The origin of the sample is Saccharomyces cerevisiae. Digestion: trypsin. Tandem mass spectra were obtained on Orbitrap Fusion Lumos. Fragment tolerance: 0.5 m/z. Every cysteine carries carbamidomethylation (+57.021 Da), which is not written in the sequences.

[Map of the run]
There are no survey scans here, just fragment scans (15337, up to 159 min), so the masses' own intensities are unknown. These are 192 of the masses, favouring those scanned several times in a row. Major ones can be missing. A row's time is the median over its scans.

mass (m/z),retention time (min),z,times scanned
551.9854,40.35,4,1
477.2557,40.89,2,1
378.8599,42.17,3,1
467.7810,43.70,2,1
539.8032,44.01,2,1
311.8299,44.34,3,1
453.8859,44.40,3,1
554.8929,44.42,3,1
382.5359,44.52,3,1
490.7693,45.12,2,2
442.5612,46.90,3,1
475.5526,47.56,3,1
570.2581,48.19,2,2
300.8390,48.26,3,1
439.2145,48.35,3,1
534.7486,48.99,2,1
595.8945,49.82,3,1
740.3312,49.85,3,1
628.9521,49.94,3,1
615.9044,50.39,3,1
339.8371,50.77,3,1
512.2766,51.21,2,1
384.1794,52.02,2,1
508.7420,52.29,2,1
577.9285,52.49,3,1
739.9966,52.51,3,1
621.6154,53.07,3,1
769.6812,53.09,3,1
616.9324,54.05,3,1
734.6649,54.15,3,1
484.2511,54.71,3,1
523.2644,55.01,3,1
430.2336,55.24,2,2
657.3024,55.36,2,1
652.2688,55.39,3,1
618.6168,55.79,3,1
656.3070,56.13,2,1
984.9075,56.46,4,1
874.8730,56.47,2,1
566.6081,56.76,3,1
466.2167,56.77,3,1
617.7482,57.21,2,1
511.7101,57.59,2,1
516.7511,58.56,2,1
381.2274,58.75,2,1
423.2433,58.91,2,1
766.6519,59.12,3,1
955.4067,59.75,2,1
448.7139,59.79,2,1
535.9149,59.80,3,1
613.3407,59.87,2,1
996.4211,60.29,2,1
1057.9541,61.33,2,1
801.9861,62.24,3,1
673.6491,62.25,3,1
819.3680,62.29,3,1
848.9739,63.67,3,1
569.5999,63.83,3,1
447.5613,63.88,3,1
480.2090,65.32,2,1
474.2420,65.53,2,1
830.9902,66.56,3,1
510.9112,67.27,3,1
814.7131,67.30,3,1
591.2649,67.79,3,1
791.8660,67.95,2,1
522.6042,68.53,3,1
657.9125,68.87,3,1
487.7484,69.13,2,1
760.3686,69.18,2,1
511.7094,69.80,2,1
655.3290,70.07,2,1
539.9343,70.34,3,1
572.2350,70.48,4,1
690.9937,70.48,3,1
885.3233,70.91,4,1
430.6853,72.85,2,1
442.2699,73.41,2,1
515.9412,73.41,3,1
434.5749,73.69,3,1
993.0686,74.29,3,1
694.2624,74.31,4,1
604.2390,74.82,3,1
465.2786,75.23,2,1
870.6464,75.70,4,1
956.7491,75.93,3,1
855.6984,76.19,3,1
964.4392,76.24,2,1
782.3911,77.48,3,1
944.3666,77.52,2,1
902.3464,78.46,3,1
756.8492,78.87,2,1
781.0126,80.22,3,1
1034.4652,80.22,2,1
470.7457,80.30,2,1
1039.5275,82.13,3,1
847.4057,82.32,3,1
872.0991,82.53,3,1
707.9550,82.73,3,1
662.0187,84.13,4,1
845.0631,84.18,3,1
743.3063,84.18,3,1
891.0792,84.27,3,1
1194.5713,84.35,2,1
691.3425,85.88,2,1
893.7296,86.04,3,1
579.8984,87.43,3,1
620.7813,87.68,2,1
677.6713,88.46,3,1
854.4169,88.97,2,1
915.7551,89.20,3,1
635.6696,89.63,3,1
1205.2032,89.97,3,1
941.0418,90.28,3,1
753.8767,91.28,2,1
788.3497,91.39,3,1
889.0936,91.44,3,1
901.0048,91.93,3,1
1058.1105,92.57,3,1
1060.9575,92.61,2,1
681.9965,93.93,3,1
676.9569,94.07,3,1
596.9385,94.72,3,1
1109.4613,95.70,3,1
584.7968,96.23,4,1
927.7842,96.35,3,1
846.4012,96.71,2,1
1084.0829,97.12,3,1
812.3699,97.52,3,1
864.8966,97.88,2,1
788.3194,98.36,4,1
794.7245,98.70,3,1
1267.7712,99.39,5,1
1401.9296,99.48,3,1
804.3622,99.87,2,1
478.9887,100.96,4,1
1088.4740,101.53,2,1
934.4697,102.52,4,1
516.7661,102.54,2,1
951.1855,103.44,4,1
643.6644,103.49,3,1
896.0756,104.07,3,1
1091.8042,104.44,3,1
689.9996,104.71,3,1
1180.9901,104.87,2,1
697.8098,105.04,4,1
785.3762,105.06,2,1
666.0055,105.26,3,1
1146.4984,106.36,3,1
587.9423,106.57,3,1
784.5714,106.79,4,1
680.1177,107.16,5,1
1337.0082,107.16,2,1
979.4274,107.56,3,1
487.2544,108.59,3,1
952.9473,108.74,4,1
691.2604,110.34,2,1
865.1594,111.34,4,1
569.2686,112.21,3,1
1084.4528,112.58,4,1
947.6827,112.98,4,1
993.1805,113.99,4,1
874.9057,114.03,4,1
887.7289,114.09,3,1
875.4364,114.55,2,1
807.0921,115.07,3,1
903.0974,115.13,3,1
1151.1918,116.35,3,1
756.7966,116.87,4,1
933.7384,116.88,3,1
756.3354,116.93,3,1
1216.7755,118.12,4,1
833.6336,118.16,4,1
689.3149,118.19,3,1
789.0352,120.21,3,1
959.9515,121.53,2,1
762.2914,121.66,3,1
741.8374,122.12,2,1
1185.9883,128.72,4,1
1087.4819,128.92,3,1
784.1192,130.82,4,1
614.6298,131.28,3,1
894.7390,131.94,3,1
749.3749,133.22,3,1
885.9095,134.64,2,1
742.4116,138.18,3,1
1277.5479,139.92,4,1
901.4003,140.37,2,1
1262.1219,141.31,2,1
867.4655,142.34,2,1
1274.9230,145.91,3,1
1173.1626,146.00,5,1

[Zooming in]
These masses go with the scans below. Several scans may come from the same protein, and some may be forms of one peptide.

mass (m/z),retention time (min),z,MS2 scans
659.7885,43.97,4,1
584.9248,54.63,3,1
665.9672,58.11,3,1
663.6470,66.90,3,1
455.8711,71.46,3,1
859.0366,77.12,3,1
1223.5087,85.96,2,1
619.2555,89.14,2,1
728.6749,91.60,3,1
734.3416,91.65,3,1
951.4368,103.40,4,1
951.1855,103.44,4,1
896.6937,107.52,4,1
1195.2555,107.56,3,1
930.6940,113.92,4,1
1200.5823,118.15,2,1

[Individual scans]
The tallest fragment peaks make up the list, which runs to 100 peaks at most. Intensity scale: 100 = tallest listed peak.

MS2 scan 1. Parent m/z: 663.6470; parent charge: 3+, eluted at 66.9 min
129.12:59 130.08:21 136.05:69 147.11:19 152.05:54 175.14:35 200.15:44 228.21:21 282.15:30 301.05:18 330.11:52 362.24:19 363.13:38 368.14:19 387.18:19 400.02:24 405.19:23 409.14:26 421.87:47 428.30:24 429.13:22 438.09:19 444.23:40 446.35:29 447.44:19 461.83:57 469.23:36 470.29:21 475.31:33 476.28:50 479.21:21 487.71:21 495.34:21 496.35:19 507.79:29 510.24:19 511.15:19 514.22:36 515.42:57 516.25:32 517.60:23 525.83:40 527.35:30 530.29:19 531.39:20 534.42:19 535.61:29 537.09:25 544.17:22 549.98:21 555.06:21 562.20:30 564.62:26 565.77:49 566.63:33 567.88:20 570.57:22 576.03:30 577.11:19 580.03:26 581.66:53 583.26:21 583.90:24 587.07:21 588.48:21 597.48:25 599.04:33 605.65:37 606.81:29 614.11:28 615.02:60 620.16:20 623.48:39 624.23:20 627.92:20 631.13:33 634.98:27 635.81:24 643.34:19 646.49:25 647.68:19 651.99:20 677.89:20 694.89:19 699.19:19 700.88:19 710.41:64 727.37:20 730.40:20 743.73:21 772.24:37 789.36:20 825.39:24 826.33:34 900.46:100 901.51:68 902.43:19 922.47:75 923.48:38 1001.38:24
Identified fragments:
| m/z | ion |
|---|---|
| 175.14 | y_1 |
| 363.13 | y_3 |
| 476.28 | y_4 |
| 623.48 | y_5 |
| 710.41 | y_6 |
| 825.39 | y_7 |
| 922.47 | y_8 |
| 461.83 | y_8++ |
| 643.34 | b_6 |
| 900.46 | b_8 |
| 534.42 | b_9++ |
| 634.98 | b_12-H3PO4++ |
| 631.13 | prec-H3PO4+++ |
| 901.51 | b_8 isotope |
| 923.48 | y_8 isotope |
Ranking:
#1 VSRGENEKS(ph)PDSFITSR	confident
From: Karyogamy protein KAR9 (KAR9, P32526)

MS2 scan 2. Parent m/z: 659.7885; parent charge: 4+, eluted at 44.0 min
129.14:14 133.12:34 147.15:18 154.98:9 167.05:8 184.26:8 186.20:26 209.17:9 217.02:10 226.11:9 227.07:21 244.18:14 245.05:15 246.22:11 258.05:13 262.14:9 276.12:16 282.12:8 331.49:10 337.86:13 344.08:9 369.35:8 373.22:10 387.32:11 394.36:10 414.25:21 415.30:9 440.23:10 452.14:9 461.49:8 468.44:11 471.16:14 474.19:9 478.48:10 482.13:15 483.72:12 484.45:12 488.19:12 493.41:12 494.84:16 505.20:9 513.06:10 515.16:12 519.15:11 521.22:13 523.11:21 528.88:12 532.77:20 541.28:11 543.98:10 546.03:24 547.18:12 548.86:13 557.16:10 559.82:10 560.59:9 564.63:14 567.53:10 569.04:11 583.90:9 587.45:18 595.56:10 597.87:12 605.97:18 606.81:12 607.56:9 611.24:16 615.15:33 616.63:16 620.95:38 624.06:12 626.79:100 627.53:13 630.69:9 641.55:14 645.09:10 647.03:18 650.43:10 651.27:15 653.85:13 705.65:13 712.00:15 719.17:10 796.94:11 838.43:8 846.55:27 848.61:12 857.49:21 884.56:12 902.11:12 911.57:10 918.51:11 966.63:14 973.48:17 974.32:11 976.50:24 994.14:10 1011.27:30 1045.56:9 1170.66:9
Identified fragments:
| m/z | ion |
|---|---|
| 147.15 | y_1 |
| 276.12 | y_2 |
| 973.48 | y_8 |
| 846.55 | y_15++ |
| 1011.27 | y_18++ |
| 244.18 | b_2 |
| 488.19 | b_4 |
| 796.94 | b_14++ |
| 129.14 | y_1-H2O |
| 226.11 | b_2-H2O |
| 471.16 | b_4-NH3 |
| 974.32 | y_8 isotope |
Ranking:
#1 DQDEQAEETSDKSEAPNKNDEEK	confident
From: Ran-specific GTPase-activating protein 2 (YRB2, P40517)

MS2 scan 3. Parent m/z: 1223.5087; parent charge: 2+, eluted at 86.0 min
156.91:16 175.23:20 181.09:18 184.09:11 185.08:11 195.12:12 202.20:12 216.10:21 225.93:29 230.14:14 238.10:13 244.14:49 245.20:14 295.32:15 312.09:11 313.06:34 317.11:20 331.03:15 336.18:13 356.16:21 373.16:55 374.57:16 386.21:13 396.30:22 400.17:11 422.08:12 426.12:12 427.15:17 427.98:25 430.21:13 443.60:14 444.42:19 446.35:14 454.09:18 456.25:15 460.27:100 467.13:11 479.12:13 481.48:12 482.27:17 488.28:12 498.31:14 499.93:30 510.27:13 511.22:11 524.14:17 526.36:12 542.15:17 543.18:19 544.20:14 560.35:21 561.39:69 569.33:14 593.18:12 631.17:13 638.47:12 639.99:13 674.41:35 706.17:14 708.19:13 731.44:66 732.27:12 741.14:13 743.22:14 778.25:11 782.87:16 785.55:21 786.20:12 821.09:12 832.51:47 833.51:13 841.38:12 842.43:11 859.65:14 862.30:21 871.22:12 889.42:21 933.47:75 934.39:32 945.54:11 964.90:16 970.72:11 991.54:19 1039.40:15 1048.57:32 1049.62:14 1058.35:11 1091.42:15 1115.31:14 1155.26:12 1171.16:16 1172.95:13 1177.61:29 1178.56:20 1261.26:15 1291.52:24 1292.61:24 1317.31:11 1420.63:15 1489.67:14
Identified fragments:
| m/z | ion |
|---|---|
| 175.23 | y_1 |
| 373.16 | y_3 |
| 460.27 | y_4 |
| 561.39 | y_5 |
| 674.41 | y_6 |
| 731.44 | y_7 |
| 832.51 | y_8 |
| 933.47 | y_9 |
| 1048.57 | y_10 |
| 1177.61 | y_11 |
| 1291.52 | y_12 |
| 1420.63 | y_13 |
| 244.14 | b_2 |
| 331.03 | b_3 |
| 560.35 | b_5 |
| 631.17 | b_6 |
| 1489.67 | y_14-H3PO4 |
| 313.06 | b_3-H2O |
| 427.15 | b_4-H2O |
| 542.15 | b_5-H2O |
| 543.18 | b_5-NH3 |
| 743.22 | b_7-NH3 |
| 841.38 | b_8-H2O |
| 216.10 | a_2 |
| 833.51 | y_8 isotope |
| 934.39 | y_9 isotope |
| 1049.62 | y_10 isotope |
| 1178.56 | y_11 isotope |
| 1292.61 | y_12 isotope |
Ranking:
#1 NESNDAEVS(ph)ENEDTTGLTSPTR	confident
From: Ubiquitin carboxyl-terminal hydrolase 2 (UBP2, Q01476)

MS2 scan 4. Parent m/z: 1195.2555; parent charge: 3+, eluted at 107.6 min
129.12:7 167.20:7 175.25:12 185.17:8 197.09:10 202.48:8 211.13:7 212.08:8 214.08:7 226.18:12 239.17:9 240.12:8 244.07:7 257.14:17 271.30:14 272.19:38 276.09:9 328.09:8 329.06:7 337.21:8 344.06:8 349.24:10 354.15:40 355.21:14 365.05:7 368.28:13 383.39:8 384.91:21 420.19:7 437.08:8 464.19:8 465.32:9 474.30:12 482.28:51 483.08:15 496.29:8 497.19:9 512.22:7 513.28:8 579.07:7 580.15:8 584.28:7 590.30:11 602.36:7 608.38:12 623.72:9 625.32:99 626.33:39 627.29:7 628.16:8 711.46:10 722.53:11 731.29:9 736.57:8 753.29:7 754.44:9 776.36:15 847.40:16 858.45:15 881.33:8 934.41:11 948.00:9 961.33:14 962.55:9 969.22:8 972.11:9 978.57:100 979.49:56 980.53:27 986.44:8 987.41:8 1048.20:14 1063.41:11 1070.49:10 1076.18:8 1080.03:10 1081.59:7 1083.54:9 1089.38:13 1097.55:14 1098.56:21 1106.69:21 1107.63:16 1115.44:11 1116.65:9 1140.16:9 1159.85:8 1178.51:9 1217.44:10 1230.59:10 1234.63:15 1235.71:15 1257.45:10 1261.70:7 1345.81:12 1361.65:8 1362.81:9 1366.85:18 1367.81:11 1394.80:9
Identified fragments:
| m/z | ion |
|---|---|
| 175.25 | y_1 |
| 272.19 | y_2 |
| 625.32 | y_5 |
| 753.29 | y_6 |
| 978.57 | y_8 |
| 1106.69 | y_9 |
| 1234.63 | y_10 |
| 1362.81 | y_11 |
| 271.30 | b_2 |
| 580.15 | b_4 |
| 776.36 | b_6 |
| 847.40 | b_7 |
| 934.41 | b_8 |
| 1081.59 | b_9 |
| 608.38 | y_5-NH3 |
| 354.15 | b_3-H3PO4 |
| 482.28 | b_4-H3PO4 |
| 1097.55 | b_10-H3PO4 |
| 1178.51 | b_10-NH3 |
| 1361.65 | b_12-H2O |
| 1394.80 | b_13-H3PO4 |
| 1230.59 | b_21-H2O++ |
| 129.12 | a_1 |
| 355.21 | b_3-H3PO4 isotope |
| 483.08 | b_4-H3PO4 isotope |
| 626.33 | y_5 isotope |
| 979.49 | y_8 isotope |
| 1107.63 | y_9 isotope |
Ranking:
#1 RNT(ph)QPVASFNPSLPTFQQQQQQPQQPQQPR	confident
From: Protein PSP1 (PSP1, P50896)

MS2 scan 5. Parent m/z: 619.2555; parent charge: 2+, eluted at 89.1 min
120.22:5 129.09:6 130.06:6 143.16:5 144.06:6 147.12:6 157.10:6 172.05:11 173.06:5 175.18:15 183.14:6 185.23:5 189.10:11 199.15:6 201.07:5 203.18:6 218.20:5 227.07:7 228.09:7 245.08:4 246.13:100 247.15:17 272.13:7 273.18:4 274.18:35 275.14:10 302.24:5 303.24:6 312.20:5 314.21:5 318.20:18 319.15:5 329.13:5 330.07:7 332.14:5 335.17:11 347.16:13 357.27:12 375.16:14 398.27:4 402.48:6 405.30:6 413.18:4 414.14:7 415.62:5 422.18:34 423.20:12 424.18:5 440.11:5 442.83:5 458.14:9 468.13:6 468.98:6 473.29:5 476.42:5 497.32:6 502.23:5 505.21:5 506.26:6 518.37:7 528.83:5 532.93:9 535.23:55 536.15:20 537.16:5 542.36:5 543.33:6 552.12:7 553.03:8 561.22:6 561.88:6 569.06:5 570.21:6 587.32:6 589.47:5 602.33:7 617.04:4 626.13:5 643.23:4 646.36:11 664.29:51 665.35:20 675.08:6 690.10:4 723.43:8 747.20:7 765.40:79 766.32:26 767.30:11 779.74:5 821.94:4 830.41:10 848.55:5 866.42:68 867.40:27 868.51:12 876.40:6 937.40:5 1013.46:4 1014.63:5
Identified fragments:
| m/z | ion |
|---|---|
| 175.18 | y_1 |
| 335.17 | y_2 |
| 422.18 | y_3 |
| 535.23 | y_4 |
| 664.29 | y_5 |
| 765.40 | y_6 |
| 866.42 | y_7 |
| 1013.46 | y_8 |
| 473.29 | b_4 |
| 157.10 | y_1-H2O |
| 318.20 | y_2-NH3 |
| 646.36 | y_5-H2O |
| 274.18 | b_3-H3PO4 |
| 375.16 | b_4-H3PO4 |
| 423.20 | y_3 isotope |
| 536.15 | y_4 isotope |
| 665.35 | y_5 isotope |
| 766.32 | y_6 isotope |
| 867.40 | y_7 isotope |
Ranking:
#1 GS(ph)FTTELSCR	confident
From: Protein PSP1 (PSP1, P50896)

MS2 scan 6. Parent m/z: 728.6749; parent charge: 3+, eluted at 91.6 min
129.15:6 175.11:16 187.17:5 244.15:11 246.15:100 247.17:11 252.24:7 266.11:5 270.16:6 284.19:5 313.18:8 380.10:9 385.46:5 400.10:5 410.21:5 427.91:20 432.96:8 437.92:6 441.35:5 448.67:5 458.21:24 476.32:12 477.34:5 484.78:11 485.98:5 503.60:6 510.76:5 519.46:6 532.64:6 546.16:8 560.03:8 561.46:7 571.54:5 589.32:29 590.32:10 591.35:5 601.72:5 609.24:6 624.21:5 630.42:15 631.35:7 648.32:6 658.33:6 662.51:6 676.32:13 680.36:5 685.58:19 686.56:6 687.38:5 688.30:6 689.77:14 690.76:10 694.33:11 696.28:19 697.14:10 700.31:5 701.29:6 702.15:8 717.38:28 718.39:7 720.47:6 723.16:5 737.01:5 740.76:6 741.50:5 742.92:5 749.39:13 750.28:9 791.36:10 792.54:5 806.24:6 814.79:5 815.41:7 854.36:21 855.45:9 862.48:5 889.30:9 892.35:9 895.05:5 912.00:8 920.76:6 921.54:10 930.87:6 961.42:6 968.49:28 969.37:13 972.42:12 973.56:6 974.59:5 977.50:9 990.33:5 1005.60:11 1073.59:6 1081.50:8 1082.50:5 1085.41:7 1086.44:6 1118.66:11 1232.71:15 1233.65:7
Identified fragments:
| m/z | ion |
|---|---|
| 175.11 | y_1 |
| 246.15 | y_2 |
| 458.21 | y_4 |
| 717.38 | y_6 |
| 854.36 | y_7 |
| 427.91 | y_7++ |
| 968.49 | y_8 |
| 484.78 | y_8++ |
| 1081.50 | y_9 |
| 648.32 | y_11++ |
| 244.15 | b_2 |
| 889.30 | b_7 |
| 990.33 | b_8 |
| 700.31 | y_6-NH3 |
| 313.18 | b_3-H3PO4 |
| 476.32 | b_4-H3PO4 |
| 676.32 | b_6-H3PO4 |
| 791.36 | b_7-H3PO4 |
| 892.35 | b_8-H3PO4 |
| 972.42 | b_8-H2O |
| 1118.66 | b_10-H3PO4 |
| 560.03 | b_10-H3PO4++ |
| 1232.71 | b_11-H3PO4 |
| 685.58 | b_12-H3PO4++ |
| 129.15 | a_1 |
| 589.32 | y_5 or b_5-H3PO4 |
| 749.39 | y_13++ or b_13-H3PO4++ |
| 1005.60 | b_17++ or y_17-H2O++ |
| 696.28 | prec-H3PO4+++ |
| 477.34 | b_4-H3PO4 isotope |
| 718.39 | y_6 isotope |
| 792.54 | b_7-H3PO4 isotope |
| 855.45 | y_7 isotope |
| 969.37 | y_8 isotope |
| 973.56 | b_8-H2O isotope |
| 1082.50 | y_9 isotope |
| 1233.65 | b_11-H3PO4 isotope |
Ranking:
#1 RSS(ph)YISDTLINHQMPDAR	tentative
#2 RSSYIS(ph)DTLINHQMPDAR	doubtful
#3 RS(ph)SYISDTLINHQMPDAR	doubtful
From: Protein PSP1 (PSP1, P50896)

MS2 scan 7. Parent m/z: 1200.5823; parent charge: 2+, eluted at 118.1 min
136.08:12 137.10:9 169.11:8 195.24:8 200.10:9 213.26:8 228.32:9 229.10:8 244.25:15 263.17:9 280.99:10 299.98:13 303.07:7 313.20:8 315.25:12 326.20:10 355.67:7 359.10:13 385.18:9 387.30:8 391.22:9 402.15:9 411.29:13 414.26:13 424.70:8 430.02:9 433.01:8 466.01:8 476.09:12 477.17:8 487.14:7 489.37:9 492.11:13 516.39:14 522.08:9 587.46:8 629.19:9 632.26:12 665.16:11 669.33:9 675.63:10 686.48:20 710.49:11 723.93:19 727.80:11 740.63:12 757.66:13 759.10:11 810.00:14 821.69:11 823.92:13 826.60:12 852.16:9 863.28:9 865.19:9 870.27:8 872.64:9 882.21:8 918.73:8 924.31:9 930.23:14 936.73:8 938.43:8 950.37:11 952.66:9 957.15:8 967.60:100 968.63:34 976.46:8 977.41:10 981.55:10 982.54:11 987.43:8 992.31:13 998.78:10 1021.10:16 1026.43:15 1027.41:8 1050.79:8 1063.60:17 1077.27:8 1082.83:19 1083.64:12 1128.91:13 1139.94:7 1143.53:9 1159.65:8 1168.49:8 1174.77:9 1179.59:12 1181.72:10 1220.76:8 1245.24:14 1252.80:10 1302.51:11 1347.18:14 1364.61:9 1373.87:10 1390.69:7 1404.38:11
Identified fragments:
| m/z | ion |
|---|---|
| 402.15 | y_3 |
| 516.39 | y_4 |
| 686.48 | y_6 |
| 757.66 | y_7 |
| 967.60 | y_9 |
| 1082.83 | y_10 |
| 1181.72 | y_11 |
| 228.32 | b_2 |
| 326.20 | b_3-NH3 |
| 200.10 | a_2 |
| 315.25 | a_3 |
| 968.63 | y_9 isotope |
| 1083.64 | y_10 isotope |
Ranking:
#1 LNDNSNNSGSDTVDPLAGLNNLR	fairly confident
From: Protein PSP1 (PSP1, P50896)

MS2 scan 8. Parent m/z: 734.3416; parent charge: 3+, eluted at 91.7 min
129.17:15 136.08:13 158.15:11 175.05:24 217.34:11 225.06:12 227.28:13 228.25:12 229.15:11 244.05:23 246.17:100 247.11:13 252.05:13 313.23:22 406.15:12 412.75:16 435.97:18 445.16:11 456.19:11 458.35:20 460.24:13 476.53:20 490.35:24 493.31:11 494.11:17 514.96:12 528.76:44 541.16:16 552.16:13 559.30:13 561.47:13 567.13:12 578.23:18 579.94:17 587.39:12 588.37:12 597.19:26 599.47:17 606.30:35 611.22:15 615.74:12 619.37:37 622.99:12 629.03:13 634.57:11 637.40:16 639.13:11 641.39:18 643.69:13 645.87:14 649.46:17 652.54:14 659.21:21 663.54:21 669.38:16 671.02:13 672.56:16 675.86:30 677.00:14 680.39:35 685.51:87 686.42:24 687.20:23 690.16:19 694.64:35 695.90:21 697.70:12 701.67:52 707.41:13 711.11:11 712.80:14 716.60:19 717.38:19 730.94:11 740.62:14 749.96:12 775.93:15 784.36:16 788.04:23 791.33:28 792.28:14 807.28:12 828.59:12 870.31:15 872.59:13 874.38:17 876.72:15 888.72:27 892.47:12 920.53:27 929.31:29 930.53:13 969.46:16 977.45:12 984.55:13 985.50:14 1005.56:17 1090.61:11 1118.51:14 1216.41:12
Identified fragments:
| m/z | ion |
|---|---|
| 175.05 | y_1 |
| 246.17 | y_2 |
| 870.31 | y_7 |
| 606.30 | y_10++ |
| 244.05 | b_2 |
| 445.16 | b_7++ |
| 552.16 | b_9++ |
| 1216.41 | b_10 |
| 920.53 | b_15++ |
| 791.33 | b_7-H3PO4 |
| 1118.51 | b_10-H3PO4 |
| 685.51 | b_12-H3PO4++ |
| 701.67 | prec-H3PO4+++ |
| 136.08 | immonium Y |
| 792.28 | b_7-H3PO4 isotope |
Ranking:
#1 RSS(ph)YISDTLINHQM(ox)PDAR via the M+1 peak	tentative
#2 RSSYIS(ph)DTLINHQM(ox)PDAR via the M+1 peak	doubtful
#3 RSSYISDT(ph)LINHQM(ox)PDAR via the M+1 peak	doubtful
#4 RS(ph)SYISDTLINHQM(ox)PDAR via the M+1 peak	doubtful
From: Protein PSP1 (PSP1, P50896)

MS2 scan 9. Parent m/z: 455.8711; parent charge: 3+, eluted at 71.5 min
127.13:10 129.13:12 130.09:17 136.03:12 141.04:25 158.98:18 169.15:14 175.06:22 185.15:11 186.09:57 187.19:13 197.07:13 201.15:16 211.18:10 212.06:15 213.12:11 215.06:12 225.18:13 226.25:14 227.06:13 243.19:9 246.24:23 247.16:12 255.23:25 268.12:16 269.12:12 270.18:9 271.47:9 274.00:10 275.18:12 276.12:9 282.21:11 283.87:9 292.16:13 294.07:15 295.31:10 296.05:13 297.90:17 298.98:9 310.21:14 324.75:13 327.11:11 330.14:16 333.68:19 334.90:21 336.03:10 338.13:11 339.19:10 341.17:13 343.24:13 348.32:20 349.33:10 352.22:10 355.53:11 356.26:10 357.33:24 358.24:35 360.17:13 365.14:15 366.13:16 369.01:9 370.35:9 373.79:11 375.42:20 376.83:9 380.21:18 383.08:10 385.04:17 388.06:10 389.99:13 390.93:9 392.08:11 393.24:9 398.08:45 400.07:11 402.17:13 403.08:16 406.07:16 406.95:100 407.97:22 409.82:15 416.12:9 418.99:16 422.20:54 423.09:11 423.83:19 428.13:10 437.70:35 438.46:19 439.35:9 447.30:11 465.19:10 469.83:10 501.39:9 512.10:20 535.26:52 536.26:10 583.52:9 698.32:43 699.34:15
Identified fragments:
| m/z | ion |
|---|---|
| 175.06 | y_1 |
| 422.20 | y_3 |
| 535.26 | y_4 |
| 186.09 | b_2 |
| 416.12 | b_7++ |
| 402.17 | b_4-H2O |
| 423.09 | y_3 isotope |
| 536.26 | y_4 isotope |
Ranking:
#1 KGSFT(ph)TELSCR	tentative
#2 KGS(ph)FTTELSCR	doubtful
#3 KGSFTT(ph)ELSCR	doubtful
From: Protein PSP1 (PSP1, P50896)

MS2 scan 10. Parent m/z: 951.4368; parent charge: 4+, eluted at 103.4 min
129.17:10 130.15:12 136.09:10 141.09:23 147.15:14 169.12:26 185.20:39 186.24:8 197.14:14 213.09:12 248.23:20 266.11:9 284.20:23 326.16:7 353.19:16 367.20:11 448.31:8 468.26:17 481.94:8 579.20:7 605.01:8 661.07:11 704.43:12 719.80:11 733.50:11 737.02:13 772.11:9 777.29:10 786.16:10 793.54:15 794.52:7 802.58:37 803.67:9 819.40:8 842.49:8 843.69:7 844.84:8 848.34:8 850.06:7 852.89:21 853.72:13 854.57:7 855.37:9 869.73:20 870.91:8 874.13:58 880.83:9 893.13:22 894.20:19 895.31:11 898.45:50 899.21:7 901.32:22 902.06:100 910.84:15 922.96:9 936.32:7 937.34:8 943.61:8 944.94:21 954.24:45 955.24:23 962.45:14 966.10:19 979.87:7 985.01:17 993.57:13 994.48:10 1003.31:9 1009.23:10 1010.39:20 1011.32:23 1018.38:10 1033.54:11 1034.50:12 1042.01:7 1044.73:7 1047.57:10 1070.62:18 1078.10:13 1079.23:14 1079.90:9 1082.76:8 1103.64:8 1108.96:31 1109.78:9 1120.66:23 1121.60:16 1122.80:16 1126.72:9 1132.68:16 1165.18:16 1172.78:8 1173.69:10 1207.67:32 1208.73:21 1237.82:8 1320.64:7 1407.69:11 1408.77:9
Identified fragments:
| m/z | ion |
|---|---|
| 147.15 | y_1 |
| 248.23 | y_2 |
| 448.31 | y_4 |
| 733.50 | y_6 |
| 848.34 | y_7 |
| 962.45 | y_8 |
| 481.94 | y_8++ |
| 1033.54 | y_9 |
| 1120.66 | y_10 |
| 1207.67 | y_11 |
| 1320.64 | y_12 |
| 661.07 | y_12++ |
| 1407.69 | y_13 |
| 704.43 | y_13++ |
| 802.58 | y_15++ |
| 910.84 | y_17++ |
| 954.24 | y_18++ |
| 1079.23 | y_20++ |
| 1237.82 | y_23++ |
| 966.10 | y_26+++ |
| 213.09 | b_2 |
| 129.17 | y_1-H2O |
| 130.15 | y_1-NH3 |
| 1103.64 | y_10-NH3 |
| 1018.38 | b_9-H2O |
| 185.20 | a_2 |
| 136.09 | immonium Y |
| 1121.60 | y_10 isotope |
| 1208.73 | y_11 isotope |
| 1408.77 | y_13 isotope |
Ranking:
#1 LVPADS(ph)DEEEYETSHISDTPVSLSSANDRESLTK via the M+1 peak	leaning
#2 LVPADSDEEEY(ph)ETSHISDTPVSLSSANDRESLTK via the M+1 peak	doubtful
From: DNA repair protein RAD7 (RAD7, P06779)

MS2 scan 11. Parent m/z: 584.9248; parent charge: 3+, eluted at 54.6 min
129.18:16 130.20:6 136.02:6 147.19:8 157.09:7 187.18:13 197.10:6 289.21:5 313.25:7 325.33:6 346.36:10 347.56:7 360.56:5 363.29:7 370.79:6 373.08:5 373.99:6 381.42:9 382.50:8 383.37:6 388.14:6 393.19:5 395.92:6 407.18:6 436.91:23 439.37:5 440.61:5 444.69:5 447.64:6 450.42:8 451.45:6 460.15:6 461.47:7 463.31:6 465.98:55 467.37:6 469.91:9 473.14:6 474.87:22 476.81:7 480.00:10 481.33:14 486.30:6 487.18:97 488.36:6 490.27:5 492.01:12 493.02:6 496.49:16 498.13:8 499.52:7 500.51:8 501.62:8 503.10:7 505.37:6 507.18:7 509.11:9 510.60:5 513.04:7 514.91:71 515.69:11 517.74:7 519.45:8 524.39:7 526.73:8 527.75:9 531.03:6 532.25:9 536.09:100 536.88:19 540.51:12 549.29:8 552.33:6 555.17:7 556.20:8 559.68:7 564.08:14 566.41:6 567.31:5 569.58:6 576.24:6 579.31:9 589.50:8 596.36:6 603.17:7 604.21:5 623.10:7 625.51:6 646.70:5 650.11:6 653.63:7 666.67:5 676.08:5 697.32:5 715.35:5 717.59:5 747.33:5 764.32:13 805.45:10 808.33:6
Identified fragments:
| m/z | ion |
|---|---|
| 147.19 | y_1 |
| 492.01 | y_4 |
| 764.32 | y_7 |
| 474.87 | y_9++ |
| 805.45 | b_7 |
| 129.18 | y_1-H2O |
| 465.98 | y_9-H2O++ |
| 579.31 | y_5 or b_6-H3PO4 |
Ranking:
#1 VHS(ph)GSEQLANASEDTK	tentative
#2 VHSGS(ph)EQLANASEDTK	tentative
From: Ran-specific GTPase-activating protein 2 (YRB2, P40517)

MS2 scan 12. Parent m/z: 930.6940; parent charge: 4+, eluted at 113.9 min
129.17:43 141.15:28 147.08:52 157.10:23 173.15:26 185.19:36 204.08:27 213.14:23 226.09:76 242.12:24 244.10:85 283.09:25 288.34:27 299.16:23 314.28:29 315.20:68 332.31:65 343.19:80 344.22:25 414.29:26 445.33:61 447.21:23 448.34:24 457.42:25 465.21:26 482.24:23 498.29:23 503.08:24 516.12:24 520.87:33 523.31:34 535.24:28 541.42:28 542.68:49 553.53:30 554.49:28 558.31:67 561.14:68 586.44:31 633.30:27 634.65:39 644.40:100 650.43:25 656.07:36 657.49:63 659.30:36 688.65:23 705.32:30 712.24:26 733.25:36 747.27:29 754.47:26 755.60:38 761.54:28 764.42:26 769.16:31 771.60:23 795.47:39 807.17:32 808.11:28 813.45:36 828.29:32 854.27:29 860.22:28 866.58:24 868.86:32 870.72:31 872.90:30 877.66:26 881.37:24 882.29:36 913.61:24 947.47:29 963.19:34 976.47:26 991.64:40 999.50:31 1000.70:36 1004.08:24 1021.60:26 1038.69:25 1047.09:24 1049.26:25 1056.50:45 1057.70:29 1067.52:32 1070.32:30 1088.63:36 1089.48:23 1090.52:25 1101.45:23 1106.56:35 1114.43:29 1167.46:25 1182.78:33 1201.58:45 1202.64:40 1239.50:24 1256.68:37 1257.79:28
Identified fragments:
| m/z | ion |
|---|---|
| 147.08 | y_1 |
| 204.08 | y_2 |
| 332.31 | y_3 |
| 445.33 | y_4 |
| 558.31 | y_5 |
| 657.49 | y_6 |
| 1056.50 | y_10 |
| 1256.68 | y_12 |
| 712.24 | b_7 |
| 813.45 | b_8 |
| 633.30 | b_12++ |
| 129.17 | y_1-H2O |
| 541.42 | y_5-NH3 |
| 1038.69 | y_10-H2O |
| 157.10 | b_2-H3PO4 |
| 244.10 | b_3-H3PO4 |
| 343.19 | b_4-H3PO4 |
| 1167.46 | b_12-H3PO4 |
| 314.28 | y_3-H2O or a_3 |
| 1257.79 | y_12 isotope |
Ranking:
#1 SS(ph)SVPSSTNSHNLQNENSNEGNVSLDNGLVLIQGK	doubtful
#2 SSS(ph)VPSSTNSHNLQNENSNEGNVSLDNGLVLIQGK	doubtful
#3 S(ph)SSVPSSTNSHNLQNENSNEGNVSLDNGLVLIQGK	doubtful
#4 SSSVPSS(ph)TNSHNLQNENSNEGNVSLDNGLVLIQGK	doubtful
From: Protein PSP1 (PSP1, P50896), if the peptide is right

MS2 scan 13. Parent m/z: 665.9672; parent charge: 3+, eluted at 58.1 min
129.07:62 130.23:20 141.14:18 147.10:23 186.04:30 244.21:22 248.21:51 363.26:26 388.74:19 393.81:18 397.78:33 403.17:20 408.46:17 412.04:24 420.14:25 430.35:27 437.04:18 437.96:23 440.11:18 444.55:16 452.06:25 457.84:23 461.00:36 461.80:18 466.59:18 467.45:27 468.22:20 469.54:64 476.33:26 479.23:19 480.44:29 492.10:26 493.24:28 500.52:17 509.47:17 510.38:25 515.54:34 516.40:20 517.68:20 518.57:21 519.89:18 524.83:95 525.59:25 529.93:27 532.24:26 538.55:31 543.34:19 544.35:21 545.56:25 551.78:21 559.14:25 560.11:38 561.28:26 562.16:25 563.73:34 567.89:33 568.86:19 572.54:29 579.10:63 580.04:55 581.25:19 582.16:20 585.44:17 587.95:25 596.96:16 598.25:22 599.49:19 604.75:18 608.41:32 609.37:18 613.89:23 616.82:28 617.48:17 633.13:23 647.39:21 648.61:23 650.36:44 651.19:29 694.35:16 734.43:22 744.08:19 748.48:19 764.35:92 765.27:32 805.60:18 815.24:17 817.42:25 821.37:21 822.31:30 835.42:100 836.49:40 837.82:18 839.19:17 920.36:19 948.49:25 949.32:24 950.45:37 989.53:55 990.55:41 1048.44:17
Identified fragments:
| m/z | ion |
|---|---|
| 147.10 | y_1 |
| 248.21 | y_2 |
| 363.26 | y_3 |
| 650.36 | y_6 |
| 764.35 | y_7 |
| 835.42 | y_8 |
| 948.49 | y_9 |
| 244.21 | b_2 |
| 920.36 | b_8 |
| 461.00 | b_8++ |
| 1048.44 | b_9 |
| 524.83 | b_9++ |
| 616.82 | b_11++ |
| 129.07 | y_1-H2O |
| 950.45 | b_9-H3PO4 |
| 567.89 | b_11-H3PO4++ |
| 817.42 | b_15++ or y_8-H2O |
| 765.27 | y_7 isotope |
| 836.49 | y_8 isotope |
Ranking:
#1 DKVHS(ph)GSEQLANASEDTK	leaning
#2 DKVHSGS(ph)EQLANASEDTK	doubtful
From: Ran-specific GTPase-activating protein 2 (YRB2, P40517)

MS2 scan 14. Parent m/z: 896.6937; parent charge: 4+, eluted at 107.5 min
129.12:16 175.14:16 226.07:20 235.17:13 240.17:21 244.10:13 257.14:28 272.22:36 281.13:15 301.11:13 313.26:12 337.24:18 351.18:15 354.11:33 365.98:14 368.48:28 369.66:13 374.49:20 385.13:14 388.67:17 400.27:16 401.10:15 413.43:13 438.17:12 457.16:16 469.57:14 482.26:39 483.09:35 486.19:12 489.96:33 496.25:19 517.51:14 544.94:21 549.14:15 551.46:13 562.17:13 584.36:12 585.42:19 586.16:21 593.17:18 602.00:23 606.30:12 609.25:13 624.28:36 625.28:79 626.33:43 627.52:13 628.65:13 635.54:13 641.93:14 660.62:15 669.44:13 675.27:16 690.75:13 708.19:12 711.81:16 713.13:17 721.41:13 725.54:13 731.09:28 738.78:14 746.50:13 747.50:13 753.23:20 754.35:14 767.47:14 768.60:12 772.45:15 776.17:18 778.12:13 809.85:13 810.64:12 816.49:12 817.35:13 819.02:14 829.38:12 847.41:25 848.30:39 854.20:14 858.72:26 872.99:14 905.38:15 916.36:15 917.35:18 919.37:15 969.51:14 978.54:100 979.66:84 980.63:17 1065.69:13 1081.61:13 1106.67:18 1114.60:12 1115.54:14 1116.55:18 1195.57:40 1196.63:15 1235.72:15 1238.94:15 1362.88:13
The same neutral mass as scan 4, in a different charge state and at about the same time. Shared peaks include scan 4's b_7, y_1, y_2, y_5, y_8 and y_9.
Identified fragments:
| m/z | ion |
|---|---|
| 175.14 | y_1 |
| 272.22 | y_2 |
| 400.27 | y_3 |
| 625.28 | y_5 |
| 978.54 | y_8 |
| 489.96 | y_8++ |
| 1106.67 | y_9 |
| 388.67 | b_6++ |
| 847.41 | b_7 |
| 1195.57 | b_10 |
| 919.37 | b_16++ |
| 482.26 | b_4-H3PO4 |
| 829.38 | b_7-H2O |
| 129.12 | a_1 |
| 626.33 | y_5 isotope |
| 1196.63 | b_10 isotope |
Ranking:
#1 RNT(ph)QPVASFNPSLPTFQQQQQQPQQPQQPR	fairly confident
From: Protein PSP1 (PSP1, P50896)

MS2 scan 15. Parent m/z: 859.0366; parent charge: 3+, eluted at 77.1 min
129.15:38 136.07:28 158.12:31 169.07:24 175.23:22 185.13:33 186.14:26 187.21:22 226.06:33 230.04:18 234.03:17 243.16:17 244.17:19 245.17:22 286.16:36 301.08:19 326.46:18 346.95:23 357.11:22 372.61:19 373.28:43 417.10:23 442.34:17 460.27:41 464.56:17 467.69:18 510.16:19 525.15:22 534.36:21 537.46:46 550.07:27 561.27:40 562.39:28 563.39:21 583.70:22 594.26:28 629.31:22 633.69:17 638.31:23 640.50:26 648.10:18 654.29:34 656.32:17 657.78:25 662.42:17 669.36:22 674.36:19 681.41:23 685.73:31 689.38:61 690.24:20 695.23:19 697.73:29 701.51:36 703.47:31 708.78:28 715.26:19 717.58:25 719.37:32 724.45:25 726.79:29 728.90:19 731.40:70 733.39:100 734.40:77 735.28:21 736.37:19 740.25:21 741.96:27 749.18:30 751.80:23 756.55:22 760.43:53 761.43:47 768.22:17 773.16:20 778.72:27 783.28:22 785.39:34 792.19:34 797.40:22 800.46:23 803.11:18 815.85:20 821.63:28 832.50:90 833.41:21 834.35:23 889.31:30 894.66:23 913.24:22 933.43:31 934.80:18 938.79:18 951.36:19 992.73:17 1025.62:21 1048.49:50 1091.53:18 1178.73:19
Identified fragments:
| m/z | ion |
|---|---|
| 175.23 | y_1 |
| 373.28 | y_3 |
| 460.27 | y_4 |
| 561.27 | y_5 |
| 674.36 | y_6 |
| 731.40 | y_7 |
| 832.50 | y_8 |
| 933.43 | y_9 |
| 1048.49 | y_10 |
| 243.16 | b_2 |
| 768.22 | b_6 |
| 534.36 | b_9++ |
| 656.32 | y_6-H2O |
| 715.26 | b_13-H3PO4++ |
| 740.25 | a_6 |
| 951.36 | b_17++ or b_8-NH3 |
| 833.41 | y_8 isotope |
Ranking:
#1 KNES(ph)NDAEVSEN(deam)EDTTGLTSPTR	tentative
#2 KNES(ph)N(deam)DAEVSENEDTTGLTSPTR	doubtful
#3 KN(deam)ES(ph)NDAEVSENEDTTGLTSPTR	doubtful
From: Ubiquitin carboxyl-terminal hydrolase 2 (UBP2, Q01476)

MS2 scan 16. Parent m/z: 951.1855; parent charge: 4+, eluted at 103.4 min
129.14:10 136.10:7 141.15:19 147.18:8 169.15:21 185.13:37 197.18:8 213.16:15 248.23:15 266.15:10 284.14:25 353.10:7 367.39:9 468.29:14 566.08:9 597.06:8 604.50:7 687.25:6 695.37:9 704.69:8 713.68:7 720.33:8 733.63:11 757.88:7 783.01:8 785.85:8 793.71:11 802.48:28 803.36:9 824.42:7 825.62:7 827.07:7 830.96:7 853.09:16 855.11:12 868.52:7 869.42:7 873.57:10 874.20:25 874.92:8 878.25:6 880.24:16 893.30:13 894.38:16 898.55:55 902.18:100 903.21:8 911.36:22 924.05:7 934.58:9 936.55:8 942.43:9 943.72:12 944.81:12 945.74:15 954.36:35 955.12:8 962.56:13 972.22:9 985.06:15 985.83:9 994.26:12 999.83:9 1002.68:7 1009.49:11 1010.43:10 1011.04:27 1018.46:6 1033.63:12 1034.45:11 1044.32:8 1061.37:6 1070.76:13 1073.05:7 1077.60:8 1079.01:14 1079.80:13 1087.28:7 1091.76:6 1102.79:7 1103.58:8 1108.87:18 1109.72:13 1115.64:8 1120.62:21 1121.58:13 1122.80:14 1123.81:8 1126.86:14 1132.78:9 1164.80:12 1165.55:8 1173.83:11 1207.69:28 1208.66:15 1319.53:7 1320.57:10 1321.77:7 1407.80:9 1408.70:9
Identified fragments:
| m/z | ion |
|---|---|
| 147.18 | y_1 |
| 248.23 | y_2 |
| 733.63 | y_6 |
| 367.39 | y_6++ |
| 962.56 | y_8 |
| 1033.63 | y_9 |
| 1120.62 | y_10 |
| 1207.69 | y_11 |
| 604.50 | y_11++ |
| 1320.57 | y_12 |
| 1407.80 | y_13 |
| 704.69 | y_13++ |
| 802.48 | y_15++ |
| 853.09 | y_16++ |
| 954.36 | y_18++ |
| 1079.01 | y_20++ |
| 1122.80 | y_21++ |
| 825.62 | y_23+++ |
| 1319.53 | y_24++ |
| 213.16 | b_2 |
| 129.14 | y_1-H2O |
| 1103.58 | y_10-NH3 |
| 1018.46 | b_9-H2O |
| 185.13 | a_2 |
| 136.10 | immonium Y |
| 1121.58 | y_10 isotope |
| 1208.66 | y_11 isotope |
| 1321.77 | y_12 isotope |
| 1408.70 | y_13 isotope |
Ranking:
#1 LVPADS(ph)DEEEYETSHISDTPVSLSSANDRESLTK	tentative
#2 LVPADSDEEEY(ph)ETSHISDTPVSLSSANDRESLTK	tentative
From: DNA repair protein RAD7 (RAD7, P06779)

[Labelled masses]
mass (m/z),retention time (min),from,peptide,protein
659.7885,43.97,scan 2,DQDEQAEETSDKSEAPNKNDEEK,YRB2
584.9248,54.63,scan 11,VHS(ph)GSEQLANASEDTK (site uncertain),YRB2
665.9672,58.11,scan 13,DKVHS(ph)GSEQLANASEDTK (site uncertain),YRB2
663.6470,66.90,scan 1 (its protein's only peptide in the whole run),VSRGENEKS(ph)PDSFITSR,KAR9 (rests on one peptide)
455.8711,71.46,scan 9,KGSFT(ph)TELSCR (site uncertain),PSP1
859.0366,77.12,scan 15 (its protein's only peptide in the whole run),KNES(ph)NDAEVSEN(deam)EDTTGLTSPTR (uncertain),UBP2 (rests on one peptide)
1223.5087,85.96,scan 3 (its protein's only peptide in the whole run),NESNDAEVS(ph)ENEDTTGLTSPTR,UBP2 (rests on one peptide)
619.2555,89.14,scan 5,GS(ph)FTTELSCR,PSP1
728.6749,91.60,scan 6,RSS(ph)YISDTLINHQMPDAR (site uncertain),PSP1
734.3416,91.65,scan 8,RSS(ph)YISDTLINHQM(ox)PDAR via the M+1 peak (site uncertain),PSP1
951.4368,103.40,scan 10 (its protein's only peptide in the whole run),LVPADS(ph)DEEEYETSHISDTPVSLSSANDRESLTK via the M+1 peak (site uncertain),RAD7 (rests on one peptide)
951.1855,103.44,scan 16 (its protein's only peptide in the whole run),LVPADS(ph)DEEEYETSHISDTPVSLSSANDRESLTK (site uncertain),RAD7 (rests on one peptide)
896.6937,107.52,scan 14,RNT(ph)QPVASFNPSLPTFQQQQQQPQQPQQPR,PSP1
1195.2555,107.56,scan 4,RNT(ph)QPVASFNPSLPTFQQQQQQPQQPQQPR,PSP1
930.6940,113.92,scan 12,SS(ph)SVPSSTNSHNLQNENSNEGNVSLDNGLVLIQGK (only a guess),"PSP1, if the peptide is right"
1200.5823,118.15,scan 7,LNDNSNNSGSDTVDPLAGLNNLR,PSP1

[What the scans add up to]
- Scans 2, 11 and 13: 3 peptides of Ran-specific GTPase-activating protein 2 (YRB2, P40517). These scans cover residues 39-61 and 175-192 of its 327 residues.
- Scans 3 and 15: 2 peptides of Ubiquitin carboxyl-terminal hydrolase 2 (UBP2, Q01476). These scans cover residues 898-920 of its 1272 residues.
- Scans 4, 5, 6, 7, 8, 9 and 14: 5 peptides of Protein PSP1 (PSP1, P50896). These scans cover residues 42-64, 236-253, 332-361 and 518-528 of its 841 residues. Scan 12 may belong here too.